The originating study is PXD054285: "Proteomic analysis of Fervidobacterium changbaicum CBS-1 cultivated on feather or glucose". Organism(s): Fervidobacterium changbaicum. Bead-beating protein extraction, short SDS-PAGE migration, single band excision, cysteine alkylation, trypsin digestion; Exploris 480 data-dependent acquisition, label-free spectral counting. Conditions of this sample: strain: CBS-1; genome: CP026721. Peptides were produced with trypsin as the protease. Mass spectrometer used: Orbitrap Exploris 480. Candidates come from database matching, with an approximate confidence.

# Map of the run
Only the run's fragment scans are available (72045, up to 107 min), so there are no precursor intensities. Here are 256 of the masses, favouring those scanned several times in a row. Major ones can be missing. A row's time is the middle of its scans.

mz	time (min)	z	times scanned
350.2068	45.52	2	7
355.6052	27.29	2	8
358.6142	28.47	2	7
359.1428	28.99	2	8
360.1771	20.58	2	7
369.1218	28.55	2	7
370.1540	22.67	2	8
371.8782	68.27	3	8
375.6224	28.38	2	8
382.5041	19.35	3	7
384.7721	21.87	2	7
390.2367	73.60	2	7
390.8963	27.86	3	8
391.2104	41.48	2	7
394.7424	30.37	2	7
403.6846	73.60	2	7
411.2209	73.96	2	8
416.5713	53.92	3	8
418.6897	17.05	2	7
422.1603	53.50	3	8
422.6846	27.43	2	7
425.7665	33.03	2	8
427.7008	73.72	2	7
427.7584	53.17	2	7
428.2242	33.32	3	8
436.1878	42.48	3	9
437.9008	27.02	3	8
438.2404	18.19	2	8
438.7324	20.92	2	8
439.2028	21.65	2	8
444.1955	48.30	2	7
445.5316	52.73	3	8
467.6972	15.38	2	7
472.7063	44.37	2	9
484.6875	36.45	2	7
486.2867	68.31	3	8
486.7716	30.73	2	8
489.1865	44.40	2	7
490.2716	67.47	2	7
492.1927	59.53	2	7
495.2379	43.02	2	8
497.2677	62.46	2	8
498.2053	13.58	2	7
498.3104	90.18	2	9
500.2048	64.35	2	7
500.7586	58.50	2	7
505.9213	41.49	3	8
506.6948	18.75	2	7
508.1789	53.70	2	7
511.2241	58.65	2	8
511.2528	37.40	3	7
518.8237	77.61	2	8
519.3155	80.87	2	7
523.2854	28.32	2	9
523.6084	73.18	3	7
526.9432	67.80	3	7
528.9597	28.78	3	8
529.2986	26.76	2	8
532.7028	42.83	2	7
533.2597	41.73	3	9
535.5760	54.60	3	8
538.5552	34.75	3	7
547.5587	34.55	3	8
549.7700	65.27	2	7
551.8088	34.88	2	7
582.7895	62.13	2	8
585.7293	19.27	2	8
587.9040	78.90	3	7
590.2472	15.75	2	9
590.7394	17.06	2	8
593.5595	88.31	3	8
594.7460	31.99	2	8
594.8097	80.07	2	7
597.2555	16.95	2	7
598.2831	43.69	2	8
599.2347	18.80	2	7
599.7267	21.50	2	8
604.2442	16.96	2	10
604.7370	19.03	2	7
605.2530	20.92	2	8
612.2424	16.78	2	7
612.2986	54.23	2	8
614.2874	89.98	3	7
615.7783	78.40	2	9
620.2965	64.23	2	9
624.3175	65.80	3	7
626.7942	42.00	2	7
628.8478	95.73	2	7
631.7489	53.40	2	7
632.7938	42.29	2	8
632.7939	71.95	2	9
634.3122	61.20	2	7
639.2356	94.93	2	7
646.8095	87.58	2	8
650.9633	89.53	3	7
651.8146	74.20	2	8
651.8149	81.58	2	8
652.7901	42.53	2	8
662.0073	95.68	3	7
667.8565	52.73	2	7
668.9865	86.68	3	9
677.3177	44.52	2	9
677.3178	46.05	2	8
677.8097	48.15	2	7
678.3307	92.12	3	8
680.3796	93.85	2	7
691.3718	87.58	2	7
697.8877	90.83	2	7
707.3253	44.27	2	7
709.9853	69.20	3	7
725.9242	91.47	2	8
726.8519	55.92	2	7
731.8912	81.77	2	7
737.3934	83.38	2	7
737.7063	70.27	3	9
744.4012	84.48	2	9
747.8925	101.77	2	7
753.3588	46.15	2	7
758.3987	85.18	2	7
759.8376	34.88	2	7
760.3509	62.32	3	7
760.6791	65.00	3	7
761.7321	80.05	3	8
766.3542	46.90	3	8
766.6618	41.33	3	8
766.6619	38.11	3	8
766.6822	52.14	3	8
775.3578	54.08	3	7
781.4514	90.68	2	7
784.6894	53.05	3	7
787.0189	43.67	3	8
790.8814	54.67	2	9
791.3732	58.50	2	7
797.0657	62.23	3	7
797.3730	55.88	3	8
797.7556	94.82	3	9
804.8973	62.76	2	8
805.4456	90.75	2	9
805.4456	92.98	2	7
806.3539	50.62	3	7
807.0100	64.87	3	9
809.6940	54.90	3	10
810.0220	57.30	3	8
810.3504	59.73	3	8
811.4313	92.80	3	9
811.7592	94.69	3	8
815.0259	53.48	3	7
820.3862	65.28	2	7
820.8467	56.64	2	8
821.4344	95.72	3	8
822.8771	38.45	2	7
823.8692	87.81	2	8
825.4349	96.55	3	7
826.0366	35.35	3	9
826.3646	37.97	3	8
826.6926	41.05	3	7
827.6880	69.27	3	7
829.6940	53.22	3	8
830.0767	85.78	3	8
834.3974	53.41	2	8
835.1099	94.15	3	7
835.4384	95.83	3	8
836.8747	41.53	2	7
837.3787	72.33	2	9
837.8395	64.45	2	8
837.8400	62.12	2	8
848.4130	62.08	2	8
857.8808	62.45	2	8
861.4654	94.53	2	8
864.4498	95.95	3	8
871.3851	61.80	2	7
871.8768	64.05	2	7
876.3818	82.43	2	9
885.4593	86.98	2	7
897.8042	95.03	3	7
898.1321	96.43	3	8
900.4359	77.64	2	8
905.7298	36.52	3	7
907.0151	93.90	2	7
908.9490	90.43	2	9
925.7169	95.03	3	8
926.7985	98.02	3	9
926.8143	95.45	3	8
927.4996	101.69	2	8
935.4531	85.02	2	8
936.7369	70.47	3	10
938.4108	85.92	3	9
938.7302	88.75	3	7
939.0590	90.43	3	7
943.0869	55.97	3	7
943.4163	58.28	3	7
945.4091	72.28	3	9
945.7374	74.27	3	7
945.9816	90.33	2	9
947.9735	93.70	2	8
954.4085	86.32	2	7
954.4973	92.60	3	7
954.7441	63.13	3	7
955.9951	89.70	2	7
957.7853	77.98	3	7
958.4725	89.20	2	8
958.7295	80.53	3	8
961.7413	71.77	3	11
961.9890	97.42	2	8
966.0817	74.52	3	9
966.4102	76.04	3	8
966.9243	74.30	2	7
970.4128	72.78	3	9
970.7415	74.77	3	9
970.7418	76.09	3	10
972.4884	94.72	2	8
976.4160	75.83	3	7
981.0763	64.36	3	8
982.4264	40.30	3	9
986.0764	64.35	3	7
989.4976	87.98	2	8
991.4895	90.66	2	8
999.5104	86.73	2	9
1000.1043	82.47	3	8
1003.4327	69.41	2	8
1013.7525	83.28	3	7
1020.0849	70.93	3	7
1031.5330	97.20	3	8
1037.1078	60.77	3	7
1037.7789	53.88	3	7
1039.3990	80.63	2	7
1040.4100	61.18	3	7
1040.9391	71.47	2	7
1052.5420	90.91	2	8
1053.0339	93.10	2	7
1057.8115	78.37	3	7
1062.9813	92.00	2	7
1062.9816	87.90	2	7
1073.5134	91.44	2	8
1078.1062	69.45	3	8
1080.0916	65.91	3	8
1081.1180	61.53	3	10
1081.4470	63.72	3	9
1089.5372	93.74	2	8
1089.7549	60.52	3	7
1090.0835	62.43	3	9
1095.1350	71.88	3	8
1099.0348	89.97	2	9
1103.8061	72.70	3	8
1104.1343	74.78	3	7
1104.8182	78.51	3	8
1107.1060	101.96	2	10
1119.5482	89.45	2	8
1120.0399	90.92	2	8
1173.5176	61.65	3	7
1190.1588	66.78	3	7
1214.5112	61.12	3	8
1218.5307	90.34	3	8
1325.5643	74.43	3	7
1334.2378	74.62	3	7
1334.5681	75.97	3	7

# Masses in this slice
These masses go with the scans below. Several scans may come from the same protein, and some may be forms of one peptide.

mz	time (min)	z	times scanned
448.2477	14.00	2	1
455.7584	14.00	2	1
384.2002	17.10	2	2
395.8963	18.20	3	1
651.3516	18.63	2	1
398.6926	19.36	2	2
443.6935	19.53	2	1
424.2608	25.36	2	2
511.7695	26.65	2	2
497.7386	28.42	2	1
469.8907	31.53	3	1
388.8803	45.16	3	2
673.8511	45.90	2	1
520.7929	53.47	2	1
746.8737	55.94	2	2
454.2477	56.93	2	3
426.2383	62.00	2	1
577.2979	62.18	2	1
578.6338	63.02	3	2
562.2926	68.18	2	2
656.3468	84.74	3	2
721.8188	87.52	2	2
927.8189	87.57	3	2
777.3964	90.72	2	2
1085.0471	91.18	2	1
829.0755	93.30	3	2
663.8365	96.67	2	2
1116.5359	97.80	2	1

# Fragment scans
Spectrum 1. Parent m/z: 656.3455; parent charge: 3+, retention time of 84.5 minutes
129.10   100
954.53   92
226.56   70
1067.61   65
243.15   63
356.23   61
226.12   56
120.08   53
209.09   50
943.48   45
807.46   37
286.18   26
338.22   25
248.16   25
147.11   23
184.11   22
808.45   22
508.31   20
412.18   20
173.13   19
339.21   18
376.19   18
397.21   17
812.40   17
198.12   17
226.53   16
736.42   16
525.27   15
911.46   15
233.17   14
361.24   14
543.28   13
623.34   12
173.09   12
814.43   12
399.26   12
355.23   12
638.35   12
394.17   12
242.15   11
Candidate: GSIRGETLEIVFENFQK (prob. 0.85)
Identified fragments: 147.11: y1+, 812.40: y6+, 911.46: y7+, 814.43: b8+, 943.48: b9+, 129.10: y1-H2O+, 120.08: imm F

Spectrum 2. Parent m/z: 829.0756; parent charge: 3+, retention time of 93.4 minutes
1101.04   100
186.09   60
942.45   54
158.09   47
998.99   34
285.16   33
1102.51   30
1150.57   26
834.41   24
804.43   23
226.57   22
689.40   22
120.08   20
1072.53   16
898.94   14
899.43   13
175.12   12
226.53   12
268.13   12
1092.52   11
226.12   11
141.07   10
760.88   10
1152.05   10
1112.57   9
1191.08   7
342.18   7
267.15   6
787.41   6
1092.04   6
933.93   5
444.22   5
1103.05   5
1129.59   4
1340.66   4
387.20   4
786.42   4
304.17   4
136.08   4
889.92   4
Candidate: NAVGFLSEFYNNPIDDSTLGRR (prob. 0.99)
Identified fragments: 175.12: y1+, 689.40: y6+, 804.43: y7+, 1129.59: y10+, 760.88: y13++, 834.41: y14++, 898.94: y15++, 942.45: y16++, 998.99: y17++, 1072.53: y18++, 1101.04: y19++, 1150.57: y20++, 186.09: b2+, 285.16: b3+, 342.18: b4+, 786.42: y7-H2O+, 787.41: y7-NH3+, 1112.57: y10-NH3+, 1340.66: y12-NH3+, 889.92: y15-H2O++, 933.93: y16-NH3++, 1092.04: y19-H2O++, 1092.52: y19-NH3++, 267.15: b3-H2O+, 268.13: b3-NH3+, 158.09: a2+, 304.17: internal VGF, 120.08: imm F, 136.08: imm Y

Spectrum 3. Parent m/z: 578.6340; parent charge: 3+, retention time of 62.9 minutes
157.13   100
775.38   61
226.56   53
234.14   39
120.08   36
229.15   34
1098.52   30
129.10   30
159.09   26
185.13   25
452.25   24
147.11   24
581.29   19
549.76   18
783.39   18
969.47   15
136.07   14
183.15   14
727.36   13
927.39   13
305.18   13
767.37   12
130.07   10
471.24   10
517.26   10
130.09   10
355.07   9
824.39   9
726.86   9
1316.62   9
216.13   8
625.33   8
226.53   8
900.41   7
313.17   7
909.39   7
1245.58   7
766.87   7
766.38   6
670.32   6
Candidate: ALPIREETGWEFASK (prob. 0.99)
Identified fragments: 147.11: y1+, 234.14: y2+, 305.18: y3+, 452.25: y4+, 581.29: y5+, 767.37: y6+, 824.39: y7+, 670.32: y11++, 726.86: y12++, 775.38: y13++, 517.26: y13+++, 185.13: b2+, 129.10: y1-H2O+, 130.09: y1-NH3+, 216.13: y2-H2O+, 766.38: y13-H2O++, 766.87: y13-NH3++, 157.13: a2+, 625.33: internal PIREE, 120.08: imm F, 159.09: imm W, 727.36: y12++ iso1

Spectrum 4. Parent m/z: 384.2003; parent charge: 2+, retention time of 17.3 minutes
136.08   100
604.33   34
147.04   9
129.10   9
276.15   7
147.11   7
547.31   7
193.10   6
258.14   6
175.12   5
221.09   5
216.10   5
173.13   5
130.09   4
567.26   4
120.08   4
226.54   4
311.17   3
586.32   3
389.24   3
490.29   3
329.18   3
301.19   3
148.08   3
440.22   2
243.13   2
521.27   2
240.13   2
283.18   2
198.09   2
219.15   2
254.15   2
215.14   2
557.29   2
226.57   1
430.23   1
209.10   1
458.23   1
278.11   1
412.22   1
Candidate: YGGTLEK (prob. 0.99)
Identified fragments: 147.11: y1+, 276.15: y2+, 389.24: y3+, 490.29: y4+, 547.31: y5+, 604.33: y6+, 221.09: b2+, 278.11: b3+, 129.10: y1-H2O+, 130.09: y1-NH3+, 258.14: y2-H2O+, 586.32: y6-H2O+, 193.10: a2+, 198.09: internal GGT-H2O, 215.14: internal TL, 216.10: internal GGT, 243.13: internal LE, 329.18: internal GGTL, 136.08: imm Y

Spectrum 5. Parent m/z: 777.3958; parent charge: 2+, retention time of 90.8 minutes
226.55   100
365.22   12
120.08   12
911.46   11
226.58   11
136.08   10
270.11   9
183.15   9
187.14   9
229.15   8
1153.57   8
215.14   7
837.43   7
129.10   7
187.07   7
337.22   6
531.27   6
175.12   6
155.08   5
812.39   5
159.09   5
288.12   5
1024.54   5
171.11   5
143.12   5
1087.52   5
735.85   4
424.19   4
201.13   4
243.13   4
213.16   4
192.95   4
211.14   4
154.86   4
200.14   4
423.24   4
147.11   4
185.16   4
Relative to scan 1, this peptide measures about 413.24 Da lighter. Shared peaks include that scan's y1+, y6+ and y7+.
Candidate: GETLEIVFENFQK (prob. 0.99)
Identified fragments: 147.11: y1+, 812.39: y6+, 911.46: y7+, 1024.54: y8+, 1153.57: y9+, 187.07: b2+, 288.12: b3+, 129.10: y1-H2O+, 270.11: b3-H2O+, 120.08: imm F

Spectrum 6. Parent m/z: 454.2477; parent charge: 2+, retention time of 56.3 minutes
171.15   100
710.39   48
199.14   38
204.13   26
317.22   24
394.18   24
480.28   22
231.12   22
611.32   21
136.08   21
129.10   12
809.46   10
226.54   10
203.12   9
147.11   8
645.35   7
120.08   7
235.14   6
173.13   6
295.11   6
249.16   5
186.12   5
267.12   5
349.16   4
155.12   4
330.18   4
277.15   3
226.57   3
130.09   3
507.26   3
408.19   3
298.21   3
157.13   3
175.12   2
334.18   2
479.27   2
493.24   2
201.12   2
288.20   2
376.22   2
Candidate: YVLDELR (prob. 0.50)
Identified fragments: 175.12: y1+, 288.20: y2+, 645.35: y5+, 376.22: b3+, 235.14: a2+, 136.08: imm Y

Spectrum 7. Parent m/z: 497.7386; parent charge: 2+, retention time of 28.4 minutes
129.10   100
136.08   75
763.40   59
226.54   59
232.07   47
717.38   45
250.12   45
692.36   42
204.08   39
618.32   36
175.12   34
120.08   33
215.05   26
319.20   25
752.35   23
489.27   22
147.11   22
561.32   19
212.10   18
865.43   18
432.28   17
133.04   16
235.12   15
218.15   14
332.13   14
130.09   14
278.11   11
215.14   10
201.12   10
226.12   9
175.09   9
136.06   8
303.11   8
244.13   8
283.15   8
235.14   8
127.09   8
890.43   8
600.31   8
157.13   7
Candidate: AC[+57.0215]AMEITAK (prob. 0.99)
Identified fragments: 147.11: y1+, 218.15: y2+, 319.20: y3+, 432.28: y4+, 561.32: y5+, 692.36: y6+, 763.40: y7+, 232.07: b2+, 303.11: b3+, 129.10: y1-H2O+, 130.09: y1-NH3+, 201.12: y2-NH3+, 204.08: a2+, 332.13: internal AME, 133.04: imm C(cam)

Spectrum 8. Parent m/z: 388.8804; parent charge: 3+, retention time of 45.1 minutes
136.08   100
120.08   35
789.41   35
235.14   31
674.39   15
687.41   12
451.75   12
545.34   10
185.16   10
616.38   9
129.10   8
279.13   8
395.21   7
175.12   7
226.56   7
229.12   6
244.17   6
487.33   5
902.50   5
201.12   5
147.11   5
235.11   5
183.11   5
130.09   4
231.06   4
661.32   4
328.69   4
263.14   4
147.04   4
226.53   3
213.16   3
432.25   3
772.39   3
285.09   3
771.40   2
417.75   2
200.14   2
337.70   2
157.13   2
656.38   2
Candidate: YVLDELREK (prob. 0.99)
Identified fragments: 147.11: y1+, 432.25: y3+, 545.34: y4+, 674.39: y5+, 337.70: y5++, 789.41: y6+, 395.21: y6++, 902.50: y7+, 451.75: y7++, 263.14: b2+, 129.10: y1-H2O+, 130.09: y1-NH3+, 656.38: y5-H2O+, 328.69: y5-H2O++, 771.40: y6-H2O+, 772.39: y6-NH3+, 235.14: a2+, 185.16: internal VL-CO, 201.12: internal LD-CO, 213.16: internal VL, 229.12: internal LD, 136.08: imm Y

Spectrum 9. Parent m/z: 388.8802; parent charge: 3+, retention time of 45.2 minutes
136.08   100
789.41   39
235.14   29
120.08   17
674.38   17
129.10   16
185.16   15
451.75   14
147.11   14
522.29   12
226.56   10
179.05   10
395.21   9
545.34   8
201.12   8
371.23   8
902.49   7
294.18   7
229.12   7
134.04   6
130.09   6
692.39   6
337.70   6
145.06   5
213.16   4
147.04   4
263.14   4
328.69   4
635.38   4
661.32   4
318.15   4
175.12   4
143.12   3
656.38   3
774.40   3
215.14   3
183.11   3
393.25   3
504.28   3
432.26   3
Same precursor as scan 8 and at about the same time. The peaks in common include that scan's y3+, y4+, y5+, y5++, y6+, y6++, y7+ and y7++.
Candidate: YVLDELREK (prob. 0.99)
Identified fragments: 147.11: y1+, 432.26: y3+, 545.34: y4+, 674.38: y5+, 337.70: y5++, 789.41: y6+, 395.21: y6++, 902.49: y7+, 451.75: y7++, 263.14: b2+, 129.10: y1-H2O+, 130.09: y1-NH3+, 656.38: y5-H2O+, 328.69: y5-H2O++, 235.14: a2+, 185.16: internal VL-CO, 201.12: internal LD-CO, 213.16: internal VL, 229.12: internal LD, 136.08: imm Y

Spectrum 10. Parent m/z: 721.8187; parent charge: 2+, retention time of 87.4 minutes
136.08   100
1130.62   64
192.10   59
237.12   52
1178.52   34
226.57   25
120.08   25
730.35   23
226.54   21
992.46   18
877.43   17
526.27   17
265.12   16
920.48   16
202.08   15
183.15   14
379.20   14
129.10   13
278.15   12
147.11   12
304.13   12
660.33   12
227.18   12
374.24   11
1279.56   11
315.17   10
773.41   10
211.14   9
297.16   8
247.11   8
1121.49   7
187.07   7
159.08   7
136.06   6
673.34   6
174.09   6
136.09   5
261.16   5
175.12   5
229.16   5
Candidate: YTGEDFGFFTMK (prob. 0.99)
Identified fragments: 147.11: y1+, 278.15: y2+, 379.20: y3+, 526.27: y4+, 673.34: y5+, 730.35: y6+, 877.43: y7+, 992.46: y8+, 1121.49: y9+, 1178.52: y10+, 1279.56: y11+, 265.12: b2+, 129.10: y1-H2O+, 247.11: b2-H2O+, 304.13: b3-H2O+, 237.12: a2+, 159.08: internal TG, 187.07: internal GE, 120.08: imm F, 136.08: imm Y

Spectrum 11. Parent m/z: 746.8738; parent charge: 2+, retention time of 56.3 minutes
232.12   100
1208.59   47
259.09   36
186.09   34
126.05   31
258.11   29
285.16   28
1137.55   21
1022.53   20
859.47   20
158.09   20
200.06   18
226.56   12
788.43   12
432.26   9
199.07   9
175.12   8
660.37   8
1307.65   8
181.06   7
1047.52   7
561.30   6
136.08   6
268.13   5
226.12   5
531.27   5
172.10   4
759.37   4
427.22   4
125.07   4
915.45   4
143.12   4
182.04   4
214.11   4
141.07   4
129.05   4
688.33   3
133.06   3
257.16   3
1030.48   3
Candidate: NAVADYAQVEGSIR (prob. 0.99)
Identified fragments: 175.12: y1+, 432.26: y4+, 561.30: y5+, 660.37: y6+, 788.43: y7+, 859.47: y8+, 1022.53: y9+, 1137.55: y10+, 1208.59: y11+, 1307.65: y12+, 186.09: b2+, 285.16: b3+, 268.13: b3-NH3+, 158.09: a2+, 257.16: a3+, 136.08: imm Y

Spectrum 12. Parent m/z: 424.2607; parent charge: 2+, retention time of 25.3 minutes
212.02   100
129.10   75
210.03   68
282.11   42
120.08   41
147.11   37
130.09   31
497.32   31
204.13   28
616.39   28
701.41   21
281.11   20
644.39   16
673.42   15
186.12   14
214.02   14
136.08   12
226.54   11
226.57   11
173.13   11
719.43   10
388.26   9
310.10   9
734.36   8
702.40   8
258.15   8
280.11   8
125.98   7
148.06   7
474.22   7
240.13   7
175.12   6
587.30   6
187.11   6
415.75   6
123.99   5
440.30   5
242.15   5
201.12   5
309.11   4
Candidate: RVLAGFGK (prob. 0.99)
Identified fragments: 147.11: y1+, 204.13: y2+, 240.13: y5++, 440.30: b4+, 497.32: b5+, 644.39: b6+, 701.41: b7+, 129.10: y1-H2O+, 130.09: y1-NH3+, 186.12: y2-H2O+, 187.11: y2-NH3+, 616.39: a6+, 673.42: a7+, 415.75: precursor-NH3++, 242.15: internal LAG, 120.08: imm F

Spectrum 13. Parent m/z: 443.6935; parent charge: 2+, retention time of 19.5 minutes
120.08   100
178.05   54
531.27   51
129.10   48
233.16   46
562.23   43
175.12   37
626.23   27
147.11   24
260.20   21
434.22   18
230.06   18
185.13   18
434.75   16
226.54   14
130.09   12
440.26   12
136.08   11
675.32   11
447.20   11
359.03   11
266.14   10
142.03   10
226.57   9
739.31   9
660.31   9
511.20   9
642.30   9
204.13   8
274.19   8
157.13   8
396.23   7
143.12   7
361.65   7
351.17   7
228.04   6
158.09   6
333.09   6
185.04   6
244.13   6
Candidate: FIDC[+57.0215]GM[+15.9949]K (prob. 0.99)
Identified fragments: 147.11: y1+, 351.17: y3+, 511.20: y4+, 626.23: y5+, 739.31: y6+, 129.10: y1-H2O+, 130.09: y1-NH3+, 447.20: y4-CH4SO+, 562.23: y5-CH4SO+, 675.32: y6-CH4SO+, 361.65: y6-NH3++, 233.16: a2+, 333.09: internal DC[+57.0215]G, 120.08: imm F

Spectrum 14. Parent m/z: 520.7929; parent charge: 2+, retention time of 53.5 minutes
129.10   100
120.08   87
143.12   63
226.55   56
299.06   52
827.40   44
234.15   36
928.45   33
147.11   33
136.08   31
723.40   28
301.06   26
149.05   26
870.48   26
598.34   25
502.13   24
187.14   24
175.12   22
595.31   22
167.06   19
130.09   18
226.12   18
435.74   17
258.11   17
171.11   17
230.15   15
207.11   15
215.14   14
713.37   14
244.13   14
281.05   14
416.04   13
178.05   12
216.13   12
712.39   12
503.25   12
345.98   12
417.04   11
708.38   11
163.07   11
Candidate: GLFKDFVSK (prob. 0.99)
Identified fragments: 147.11: y1+, 234.15: y2+, 595.31: y5+, 723.40: y6+, 870.48: y7+, 435.74: y7++, 171.11: b2+, 708.38: b6+, 129.10: y1-H2O+, 130.09: y1-NH3+, 216.13: y2-H2O+, 143.12: a2+, 120.08: imm F

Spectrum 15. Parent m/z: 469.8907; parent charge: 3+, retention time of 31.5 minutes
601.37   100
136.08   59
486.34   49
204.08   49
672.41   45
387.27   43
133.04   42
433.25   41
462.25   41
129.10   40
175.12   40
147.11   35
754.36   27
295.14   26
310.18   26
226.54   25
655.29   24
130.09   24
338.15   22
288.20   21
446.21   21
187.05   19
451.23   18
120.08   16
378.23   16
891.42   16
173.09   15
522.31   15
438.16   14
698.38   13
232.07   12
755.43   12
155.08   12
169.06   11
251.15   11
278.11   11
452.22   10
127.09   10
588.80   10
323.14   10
Candidate: C[+57.0215]ATALHVTDEYK (prob. 0.99)
Identified fragments: 147.11: y1+, 310.18: y2+, 655.29: y5+, 754.36: y6+, 891.42: y7+, 446.21: y7++, 588.80: y10++, 232.07: b2+, 129.10: y1-H2O+, 130.09: y1-NH3+, 133.04: a1+, 204.08: a2+, 136.08: imm Y

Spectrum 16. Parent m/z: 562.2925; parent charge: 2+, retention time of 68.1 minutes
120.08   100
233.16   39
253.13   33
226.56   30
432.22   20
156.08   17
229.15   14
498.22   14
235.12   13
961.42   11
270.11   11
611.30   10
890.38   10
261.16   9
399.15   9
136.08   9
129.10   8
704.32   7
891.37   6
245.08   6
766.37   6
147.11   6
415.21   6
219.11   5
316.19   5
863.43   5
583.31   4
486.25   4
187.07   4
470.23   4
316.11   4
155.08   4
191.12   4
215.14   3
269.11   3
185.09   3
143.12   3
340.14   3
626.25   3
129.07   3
Candidate: FLPGDEVIPH (prob. 0.65)
Identified fragments: 156.08: y1+, 253.13: y2+, 766.37: y7+, 863.43: y8+, 432.22: y8++, 261.16: b2+, 235.12: y2-H2O+, 233.16: a2+, 155.08: internal PG, 245.08: internal DE, 270.11: internal PGD, 399.15: internal PGDE, 498.22: internal PGDEV, 611.30: internal PGDEVI, 120.08: imm F

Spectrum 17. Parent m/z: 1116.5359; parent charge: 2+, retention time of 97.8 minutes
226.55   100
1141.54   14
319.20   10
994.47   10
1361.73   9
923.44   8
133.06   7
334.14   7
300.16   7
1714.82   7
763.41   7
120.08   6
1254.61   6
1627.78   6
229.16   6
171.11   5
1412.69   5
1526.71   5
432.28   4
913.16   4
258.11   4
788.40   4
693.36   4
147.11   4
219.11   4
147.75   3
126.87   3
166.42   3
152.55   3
Against scan 7, this peptide measures about 1237.59 Da heavier. The peaks in common include scan 7's y1+, y3+, y4+ and y7+.
Candidate: LGEFASTNGTLFAC[+57.0215]AMEITAK (prob. 0.99)
Identified fragments: 147.11: y1+, 319.20: y3+, 432.28: y4+, 763.41: y7+, 923.44: y8+, 994.47: y9+, 1141.54: y10+, 1254.61: y11+, 1412.69: y13+, 1526.71: y14+, 1627.78: y15+, 1714.82: y16+, 171.11: b2+, 300.16: b3+, 334.14: internal GEF, 120.08: imm F

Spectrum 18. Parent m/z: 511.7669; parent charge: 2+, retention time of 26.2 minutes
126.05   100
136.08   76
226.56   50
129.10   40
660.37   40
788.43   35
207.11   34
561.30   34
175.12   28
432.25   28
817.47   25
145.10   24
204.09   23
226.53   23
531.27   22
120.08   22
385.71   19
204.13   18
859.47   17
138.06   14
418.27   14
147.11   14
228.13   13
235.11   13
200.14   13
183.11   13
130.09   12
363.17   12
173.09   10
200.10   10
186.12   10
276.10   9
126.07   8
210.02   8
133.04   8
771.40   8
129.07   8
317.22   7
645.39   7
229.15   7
Compared with scan 11, this peptide measures about 470.21 Da lighter. Recurring here: scan 11's y1+, y4+, y5+, y6+, y7+ and y8+.
Candidate: YAQVEGSIR (prob. 0.99)
Identified fragments: 175.12: y1+, 432.25: y4+, 561.30: y5+, 660.37: y6+, 788.43: y7+, 859.47: y8+, 235.11: b2+, 363.17: b3+, 771.40: y7-NH3+, 385.71: y7-H2O++, 207.11: a2+, 136.08: imm Y

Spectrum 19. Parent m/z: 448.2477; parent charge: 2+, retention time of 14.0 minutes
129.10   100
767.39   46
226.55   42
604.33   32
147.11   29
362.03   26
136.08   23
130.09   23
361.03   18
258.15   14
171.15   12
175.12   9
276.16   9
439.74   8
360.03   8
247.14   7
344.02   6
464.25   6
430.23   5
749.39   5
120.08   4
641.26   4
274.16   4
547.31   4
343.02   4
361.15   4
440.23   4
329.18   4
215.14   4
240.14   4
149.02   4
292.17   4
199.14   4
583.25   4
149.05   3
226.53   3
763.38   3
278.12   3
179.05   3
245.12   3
Compared with scan 4, the neutral mass is about 128.09 Da heavier. Recurring here: scan 4's y1+, y2+, y5+ and y6+.
Candidate: KYGGTLEK (prob. 0.99)
Identified fragments: 147.11: y1+, 276.16: y2+, 547.31: y5+, 274.16: y5++, 604.33: y6+, 767.39: y7+, 292.17: b2+, 749.39: b7+, 129.10: y1-H2O+, 130.09: y1-NH3+, 258.15: y2-H2O+, 245.12: b5-H2O++, 439.74: precursor-NH3++, 215.14: internal TL, 278.12: internal YGG, 329.18: internal GGTL, 136.08: imm Y

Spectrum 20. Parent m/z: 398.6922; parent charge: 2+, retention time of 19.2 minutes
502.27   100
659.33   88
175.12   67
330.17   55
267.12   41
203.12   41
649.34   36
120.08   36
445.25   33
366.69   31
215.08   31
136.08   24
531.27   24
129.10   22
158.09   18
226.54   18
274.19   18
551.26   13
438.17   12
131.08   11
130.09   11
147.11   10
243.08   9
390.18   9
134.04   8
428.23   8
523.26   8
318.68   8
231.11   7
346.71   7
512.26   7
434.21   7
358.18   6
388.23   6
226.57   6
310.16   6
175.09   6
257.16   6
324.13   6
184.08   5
Candidate: M[+15.9949]FGGNVR (prob. 0.99)
Identified fragments: 175.12: y1+, 274.19: y2+, 388.23: y3+, 445.25: y4+, 502.27: y5+, 649.34: y6+, 158.09: y1-NH3+, 257.16: y2-NH3+, 428.23: y4-NH3+, 231.11: b2-CH4SO+, 267.12: a2+, 366.69: precursor-CH4SO++, 390.18: precursor-NH3++, 120.08: imm F

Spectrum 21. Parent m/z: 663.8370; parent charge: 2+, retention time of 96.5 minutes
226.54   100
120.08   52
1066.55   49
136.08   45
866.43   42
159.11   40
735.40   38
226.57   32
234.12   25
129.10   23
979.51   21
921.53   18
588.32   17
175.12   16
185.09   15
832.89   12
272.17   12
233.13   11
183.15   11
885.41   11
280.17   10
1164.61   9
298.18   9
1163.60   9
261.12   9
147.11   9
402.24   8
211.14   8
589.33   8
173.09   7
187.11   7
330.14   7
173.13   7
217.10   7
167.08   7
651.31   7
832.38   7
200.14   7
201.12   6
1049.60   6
Candidate: YPSLMFWAGVR (prob. 0.99)
Identified fragments: 175.12: y1+, 402.24: y4+, 588.32: y5+, 735.40: y6+, 866.43: y7+, 979.51: y8+, 1066.55: y9+, 1163.60: y10+, 261.12: b2+, 330.14: b3-H2O+, 233.13: a2+, 167.08: internal PS-H2O, 173.13: internal SL-CO, 185.09: internal PS, 201.12: internal SL, 280.17: internal PSL-H2O, 298.18: internal PSL, 120.08: imm F, 136.08: imm Y, 1164.61: y10+ iso1

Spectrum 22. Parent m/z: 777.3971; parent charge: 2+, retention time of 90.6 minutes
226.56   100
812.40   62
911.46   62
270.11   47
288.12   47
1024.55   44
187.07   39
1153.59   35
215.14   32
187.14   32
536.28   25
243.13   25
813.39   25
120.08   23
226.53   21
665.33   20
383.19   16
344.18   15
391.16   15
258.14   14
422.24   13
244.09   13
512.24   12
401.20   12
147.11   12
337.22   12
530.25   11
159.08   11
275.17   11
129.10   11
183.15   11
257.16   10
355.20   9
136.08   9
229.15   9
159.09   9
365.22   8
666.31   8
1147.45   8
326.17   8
Same precursor as scan 5 and at about the same time. Recurring here: that scan's b2+, b3+, y1+, y6+, y7+, y8+ and y9+.
Candidate: GETLEIVFENFQK (prob. 0.99)
Identified fragments: 147.11: y1+, 275.17: y2+, 422.24: y3+, 536.28: y4+, 665.33: y5+, 812.40: y6+, 911.46: y7+, 1024.55: y8+, 1153.59: y9+, 187.07: b2+, 288.12: b3+, 401.20: b4+, 530.25: b5+, 129.10: y1-H2O+, 257.16: y2-H2O+, 258.14: y2-NH3+, 270.11: b3-H2O+, 383.19: b4-H2O+, 512.24: b5-H2O+, 159.08: a2+, 187.14: internal TL-CO, 215.14: internal TL, 243.13: internal LE, 244.09: internal EN, 326.17: internal ETL-H2O, 344.18: internal ETL, 391.16: internal FEN, 120.08: imm F

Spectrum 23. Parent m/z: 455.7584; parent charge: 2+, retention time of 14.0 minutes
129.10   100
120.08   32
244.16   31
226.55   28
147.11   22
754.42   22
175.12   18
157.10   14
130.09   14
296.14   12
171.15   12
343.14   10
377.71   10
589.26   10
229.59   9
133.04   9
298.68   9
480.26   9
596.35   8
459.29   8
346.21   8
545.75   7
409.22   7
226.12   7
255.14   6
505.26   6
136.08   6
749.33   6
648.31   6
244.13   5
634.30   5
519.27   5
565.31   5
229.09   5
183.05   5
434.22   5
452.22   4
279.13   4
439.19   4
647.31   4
Candidate: GVSAHIAQK (prob. 0.99)
Identified fragments: 147.11: y1+, 346.21: y3+, 459.29: y4+, 596.35: y5+, 298.68: y5++, 754.42: y7+, 377.71: y7++, 157.10: b2+, 244.13: b3+, 452.22: b5+, 565.31: b6+, 130.09: y1-NH3+, 226.12: b3-H2O+, 434.22: b5-H2O+, 129.10: a2+, 296.14: internal SAH, 409.22: internal SAHI

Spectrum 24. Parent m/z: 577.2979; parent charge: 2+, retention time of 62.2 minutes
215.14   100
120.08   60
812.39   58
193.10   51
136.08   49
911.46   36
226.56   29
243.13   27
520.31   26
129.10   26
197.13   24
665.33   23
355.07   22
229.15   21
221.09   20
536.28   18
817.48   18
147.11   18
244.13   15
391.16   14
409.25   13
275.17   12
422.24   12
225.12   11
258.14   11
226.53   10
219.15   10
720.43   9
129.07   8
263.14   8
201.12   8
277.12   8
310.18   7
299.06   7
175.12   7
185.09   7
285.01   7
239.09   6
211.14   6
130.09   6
Against scan 5, the neutral mass is about 400.20 Da lighter. The peaks in common include scan 5's y1+, y6+ and y7+.
Candidate: EIVFENFQK (prob. 0.99)
Identified fragments: 147.11: y1+, 275.17: y2+, 422.24: y3+, 536.28: y4+, 665.33: y5+, 812.39: y6+, 911.46: y7+, 243.13: b2+, 129.10: y1-H2O+, 130.09: y1-NH3+, 258.14: y2-NH3+, 225.12: b2-H2O+, 215.14: a2+, 277.12: internal FE, 391.16: internal FEN, 120.08: imm F

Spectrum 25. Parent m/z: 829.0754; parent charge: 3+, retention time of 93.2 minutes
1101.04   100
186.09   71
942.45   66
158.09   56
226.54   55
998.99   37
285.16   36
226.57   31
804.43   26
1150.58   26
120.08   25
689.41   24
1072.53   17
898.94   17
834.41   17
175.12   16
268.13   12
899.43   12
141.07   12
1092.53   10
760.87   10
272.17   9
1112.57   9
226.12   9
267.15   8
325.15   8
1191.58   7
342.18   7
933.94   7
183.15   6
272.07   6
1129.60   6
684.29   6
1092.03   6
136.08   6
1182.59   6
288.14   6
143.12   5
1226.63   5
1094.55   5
The same precursor as scan 2 and at about the same time. Shared peaks include scan 2's y13++, y14++, y15++, y16++, y17++, y18++, y19++ and y20++.
Candidate: NAVGFLSEFYNNPIDDSTLGRR (prob. 0.99)
Identified fragments: 175.12: y1+, 689.41: y6+, 804.43: y7+, 1129.60: y10+, 760.87: y13++, 834.41: y14++, 898.94: y15++, 942.45: y16++, 998.99: y17++, 1072.53: y18++, 1101.04: y19++, 1150.58: y20++, 186.09: b2+, 285.16: b3+, 342.18: b4+, 1112.57: y10-NH3+, 1226.63: y11-NH3+, 933.94: y16-NH3++, 1092.03: y19-H2O++, 1092.53: y19-NH3++, 267.15: b3-H2O+, 268.13: b3-NH3+, 325.15: b4-NH3+, 158.09: a2+, 120.08: imm F, 136.08: imm Y

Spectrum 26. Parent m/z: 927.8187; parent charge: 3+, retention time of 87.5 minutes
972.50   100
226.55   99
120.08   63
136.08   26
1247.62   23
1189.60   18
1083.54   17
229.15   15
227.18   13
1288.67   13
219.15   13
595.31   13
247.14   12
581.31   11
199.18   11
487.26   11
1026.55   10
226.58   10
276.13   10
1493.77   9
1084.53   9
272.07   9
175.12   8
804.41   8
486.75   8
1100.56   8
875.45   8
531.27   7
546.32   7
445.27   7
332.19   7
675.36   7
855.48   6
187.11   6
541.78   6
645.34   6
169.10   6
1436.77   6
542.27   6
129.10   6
Candidate: ILEEKIEGNYVFVFQPAEETIGGAK (prob. 0.99)
Identified fragments: 332.19: y4+, 445.27: y5+, 546.32: y6+, 675.36: y7+, 804.41: y8+, 875.45: y9+, 972.50: y10+, 486.75: y10++, 1100.56: y11+, 1247.62: y12+, 1493.77: y14+, 227.18: b2+, 855.48: b7+, 1026.55: b9+, 1189.60: b10+, 595.31: b10++, 1288.67: b11+, 129.10: y1-H2O+, 1083.54: y11-NH3+, 541.78: y11-H2O++, 542.27: y11-NH3++, 199.18: a2+, 169.10: internal PA, 219.15: internal VF-CO, 247.14: internal VF, 276.13: internal FQ, 120.08: imm F, 136.08: imm Y

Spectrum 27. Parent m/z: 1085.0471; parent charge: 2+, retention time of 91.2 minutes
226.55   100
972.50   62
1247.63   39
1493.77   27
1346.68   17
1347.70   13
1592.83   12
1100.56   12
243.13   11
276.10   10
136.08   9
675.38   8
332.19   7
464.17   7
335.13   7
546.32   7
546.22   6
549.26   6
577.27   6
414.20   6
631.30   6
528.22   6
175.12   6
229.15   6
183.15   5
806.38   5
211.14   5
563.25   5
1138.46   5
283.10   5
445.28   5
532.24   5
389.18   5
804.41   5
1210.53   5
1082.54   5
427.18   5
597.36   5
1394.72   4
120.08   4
Relative to scan 26, this peptide measures about 612.35 Da lighter. Recurring here: scan 26's y5+, y6+, y7+, y8+, y10+, y11+, y12+ and y14+. Shifted by that mass: that scan's b7+ to 243.13 (b2+ here), b9+ to 414.20 (b4+ here).
Candidate: IEGNYVFVFQPAEETIGGAK (prob. 0.99)
Identified fragments: 332.19: y4+, 445.28: y5+, 546.32: y6+, 675.38: y7+, 804.41: y8+, 972.50: y10+, 1100.56: y11+, 1247.63: y12+, 1346.68: y13+, 1493.77: y14+, 1592.83: y15+, 243.13: b2+, 414.20: b4+, 577.27: b5+, 1082.54: y11-H2O+, 806.38: b7-NH3+, 335.13: internal GNY, 427.18: internal PAEE, 120.08: imm F, 136.08: imm Y

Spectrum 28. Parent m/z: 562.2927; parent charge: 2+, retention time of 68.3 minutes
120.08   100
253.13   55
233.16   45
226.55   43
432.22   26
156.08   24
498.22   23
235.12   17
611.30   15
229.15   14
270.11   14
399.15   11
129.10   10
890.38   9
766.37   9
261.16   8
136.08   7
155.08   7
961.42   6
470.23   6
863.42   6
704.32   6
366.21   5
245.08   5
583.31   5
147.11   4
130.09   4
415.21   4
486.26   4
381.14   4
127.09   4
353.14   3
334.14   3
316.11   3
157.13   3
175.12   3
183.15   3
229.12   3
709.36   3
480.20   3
Candidate: FLPGDEVIPH (prob. 0.99)
Identified fragments: 156.08: y1+, 253.13: y2+, 366.21: y3+, 709.36: y6+, 766.37: y7+, 863.42: y8+, 432.22: y8++, 261.16: b2+, 235.12: y2-H2O+, 233.16: a2+, 127.09: internal PG-CO, 155.08: internal PG, 245.08: internal DE, 270.11: internal PGD, 399.15: internal PGDE, 498.22: internal PGDEV, 611.30: internal PGDEVI, 120.08: imm F

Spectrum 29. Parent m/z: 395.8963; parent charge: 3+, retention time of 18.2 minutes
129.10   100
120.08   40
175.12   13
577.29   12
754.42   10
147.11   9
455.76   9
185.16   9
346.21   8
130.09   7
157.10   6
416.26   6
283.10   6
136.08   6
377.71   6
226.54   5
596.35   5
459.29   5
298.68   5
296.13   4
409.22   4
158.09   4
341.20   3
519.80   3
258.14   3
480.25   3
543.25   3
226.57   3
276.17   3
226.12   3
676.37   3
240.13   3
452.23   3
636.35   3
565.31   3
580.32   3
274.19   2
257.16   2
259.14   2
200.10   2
Against scan 23, the neutral mass is about 275.16 Da heavier. The peaks in common include scan 23's y1+, y3+, y4+, y5+, y5++, y7+ and y7++.
Candidate: FKGVSAHIAQK (prob. 0.99)
Identified fragments: 147.11: y1+, 346.21: y3+, 459.29: y4+, 596.35: y5+, 298.68: y5++, 754.42: y7+, 377.71: y7++, 455.76: y9++, 519.80: y10++, 276.17: b2+, 129.10: y1-H2O+, 130.09: y1-NH3+, 257.16: y2-H2O+, 258.14: y2-NH3+, 259.14: b2-NH3+, 158.09: b3-H2O++, 296.13: internal SAH, 409.22: internal SAHI, 120.08: imm F

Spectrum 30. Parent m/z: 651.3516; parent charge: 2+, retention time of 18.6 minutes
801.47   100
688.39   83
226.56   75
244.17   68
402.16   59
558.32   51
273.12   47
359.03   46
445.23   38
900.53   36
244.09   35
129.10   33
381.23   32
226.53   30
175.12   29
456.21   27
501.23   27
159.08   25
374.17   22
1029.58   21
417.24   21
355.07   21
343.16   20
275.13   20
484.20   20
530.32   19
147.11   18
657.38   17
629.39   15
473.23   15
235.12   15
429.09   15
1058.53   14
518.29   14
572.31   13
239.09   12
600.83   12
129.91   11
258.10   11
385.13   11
Candidate: TGNEVIGLHHPK (prob. 0.99)
Identified fragments: 147.11: y1+, 244.17: y2+, 381.23: y3+, 518.29: y4+, 688.39: y6+, 801.47: y7+, 900.53: y8+, 1029.58: y9+, 572.31: y10++, 600.83: y11++, 159.08: b2+, 273.12: b3+, 402.16: b4+, 501.23: b5+, 1058.53: b10+, 129.10: y1-H2O+, 385.13: b4-NH3+, 484.20: b5-NH3+, 374.17: a4+, 235.12: internal HP, 244.09: internal NE, 275.13: internal HH, 343.16: internal NEV, 445.23: internal GLHH

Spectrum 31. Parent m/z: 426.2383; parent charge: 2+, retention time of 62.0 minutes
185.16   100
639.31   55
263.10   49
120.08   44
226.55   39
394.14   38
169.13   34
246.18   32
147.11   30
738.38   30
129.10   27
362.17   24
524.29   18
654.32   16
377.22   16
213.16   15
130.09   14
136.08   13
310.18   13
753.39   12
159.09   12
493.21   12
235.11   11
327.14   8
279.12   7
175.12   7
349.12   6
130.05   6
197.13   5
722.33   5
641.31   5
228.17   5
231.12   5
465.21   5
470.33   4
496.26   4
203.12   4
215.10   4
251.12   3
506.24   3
Candidate: LVDFMVK (prob. 0.99)
Identified fragments: 147.11: y1+, 246.18: y2+, 377.22: y3+, 524.29: y4+, 639.31: y5+, 738.38: y6+, 213.16: b2+, 129.10: y1-H2O+, 130.09: y1-NH3+, 228.17: y2-H2O+, 310.18: b3-H2O+, 185.16: a2+, 203.12: internal MV-CO, 215.10: internal VD, 231.12: internal MV, 235.11: internal DF-CO, 251.12: internal FM-CO, 263.10: internal DF, 279.12: internal FM, 362.17: internal VDF, 394.14: internal DFM, 493.21: internal VDFM, 120.08: imm F

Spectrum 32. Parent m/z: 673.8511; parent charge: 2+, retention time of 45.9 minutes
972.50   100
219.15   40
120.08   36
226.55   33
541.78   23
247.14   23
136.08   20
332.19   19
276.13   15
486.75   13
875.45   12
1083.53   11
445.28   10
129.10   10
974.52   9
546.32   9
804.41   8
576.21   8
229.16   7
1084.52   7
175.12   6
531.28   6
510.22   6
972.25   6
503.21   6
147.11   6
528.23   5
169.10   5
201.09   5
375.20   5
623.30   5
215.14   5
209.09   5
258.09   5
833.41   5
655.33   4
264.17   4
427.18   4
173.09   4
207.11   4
Against scan 27, this peptide measures about 822.39 Da lighter. Shared peaks include that scan's y4+, y5+, y6+, y8+ and y10+.
Candidate: VFQPAEETIGGAK (prob. 0.99)
Identified fragments: 147.11: y1+, 332.19: y4+, 445.28: y5+, 546.32: y6+, 804.41: y8+, 875.45: y9+, 972.50: y10+, 486.75: y10++, 247.14: b2+, 375.20: b3+, 129.10: y1-H2O+, 1083.53: y11-NH3+, 541.78: y11-H2O++, 219.15: a2+, 169.10: internal PA, 173.09: internal AE-CO, 201.09: internal AE, 215.14: internal TI, 276.13: internal FQ, 427.18: internal PAEE, 528.23: internal PAEET, 120.08: imm F

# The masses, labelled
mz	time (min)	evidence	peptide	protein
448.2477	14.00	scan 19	KYGGTLEK	Amidohydrolase (A0ABX5QUK1)
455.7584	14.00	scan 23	GVSAHIAQK	Amidohydrolase (A0ABX5QUK1)
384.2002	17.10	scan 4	YGGTLEK	Amidohydrolase (A0ABX5QUK1)
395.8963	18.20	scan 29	FKGVSAHIAQK	Amidohydrolase (A0ABX5QUK1)
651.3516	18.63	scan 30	TGNEVIGLHHPK	Amidohydrolase (A0ABX5QUK1)
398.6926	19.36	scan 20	M[+15.9949]FGGNVR	Amidohydrolase (A0ABX5QUK1)
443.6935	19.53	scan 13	FIDC[+57.0215]GM[+15.9949]K	Amidohydrolase (A0ABX5QUK1)
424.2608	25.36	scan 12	RVLAGFGK	Amidohydrolase (A0ABX5QUK1)
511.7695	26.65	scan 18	YAQVEGSIR	Amidohydrolase (A0ABX5QUK1)
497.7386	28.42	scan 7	AC[+57.0215]AMEITAK	Amidohydrolase (A0ABX5QUK1)
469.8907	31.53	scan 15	C[+57.0215]ATALHVTDEYK	Amidohydrolase (A0ABX5QUK1)
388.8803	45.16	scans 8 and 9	YVLDELREK	Amidohydrolase (A0ABX5QUK1)
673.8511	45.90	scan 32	VFQPAEETIGGAK	Amidohydrolase (A0ABX5QUK1)
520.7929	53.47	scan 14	GLFKDFVSK	Amidohydrolase (A0ABX5QUK1)
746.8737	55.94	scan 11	NAVADYAQVEGSIR	Amidohydrolase (A0ABX5QUK1)
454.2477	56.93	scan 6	YVLDELR (only a guess)	Amidohydrolase (A0ABX5QUK1), if the peptide is right
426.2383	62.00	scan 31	LVDFMVK	Amidohydrolase (A0ABX5QUK1)
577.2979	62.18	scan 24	EIVFENFQK	Amidohydrolase (A0ABX5QUK1)
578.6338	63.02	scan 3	ALPIREETGWEFASK	Amidohydrolase (A0ABX5QUK1)
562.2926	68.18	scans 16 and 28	FLPGDEVIPH	Amidohydrolase (A0ABX5QUK1)
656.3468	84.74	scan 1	GSIRGETLEIVFENFQK	Amidohydrolase (A0ABX5QUK1)
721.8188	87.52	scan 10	YTGEDFGFFTMK	Amidohydrolase (A0ABX5QUK1)
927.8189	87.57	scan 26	ILEEKIEGNYVFVFQPAEETIGGAK	Amidohydrolase (A0ABX5QUK1)
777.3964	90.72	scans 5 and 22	GETLEIVFENFQK	Amidohydrolase (A0ABX5QUK1)
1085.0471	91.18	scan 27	IEGNYVFVFQPAEETIGGAK	Amidohydrolase (A0ABX5QUK1)
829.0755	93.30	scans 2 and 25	NAVGFLSEFYNNPIDDSTLGRR	Amidohydrolase (A0ABX5QUK1)
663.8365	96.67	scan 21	YPSLMFWAGVR	Amidohydrolase (A0ABX5QUK1)
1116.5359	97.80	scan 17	LGEFASTNGTLFAC[+57.0215]AMEITAK	Amidohydrolase (A0ABX5QUK1)

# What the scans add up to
- Scans 1, 2, 3, 4, 5, 7, 8, 9, 10, 11, 12, 13, 14, 15, 17, 18, 19, 20, 21, 22, 23, 24, 25, 26, 27, 28, 29, 30, 31 and 32: 27 peptides of Amidohydrolase (CBS1_01165, A0ABX5QUK1). These scans cover residues 67-81, 105-138, 143-186, 195-257, 264-271, 286-294 and 299-357 of its 366 residues. Scans 6 and 16 may belong here too.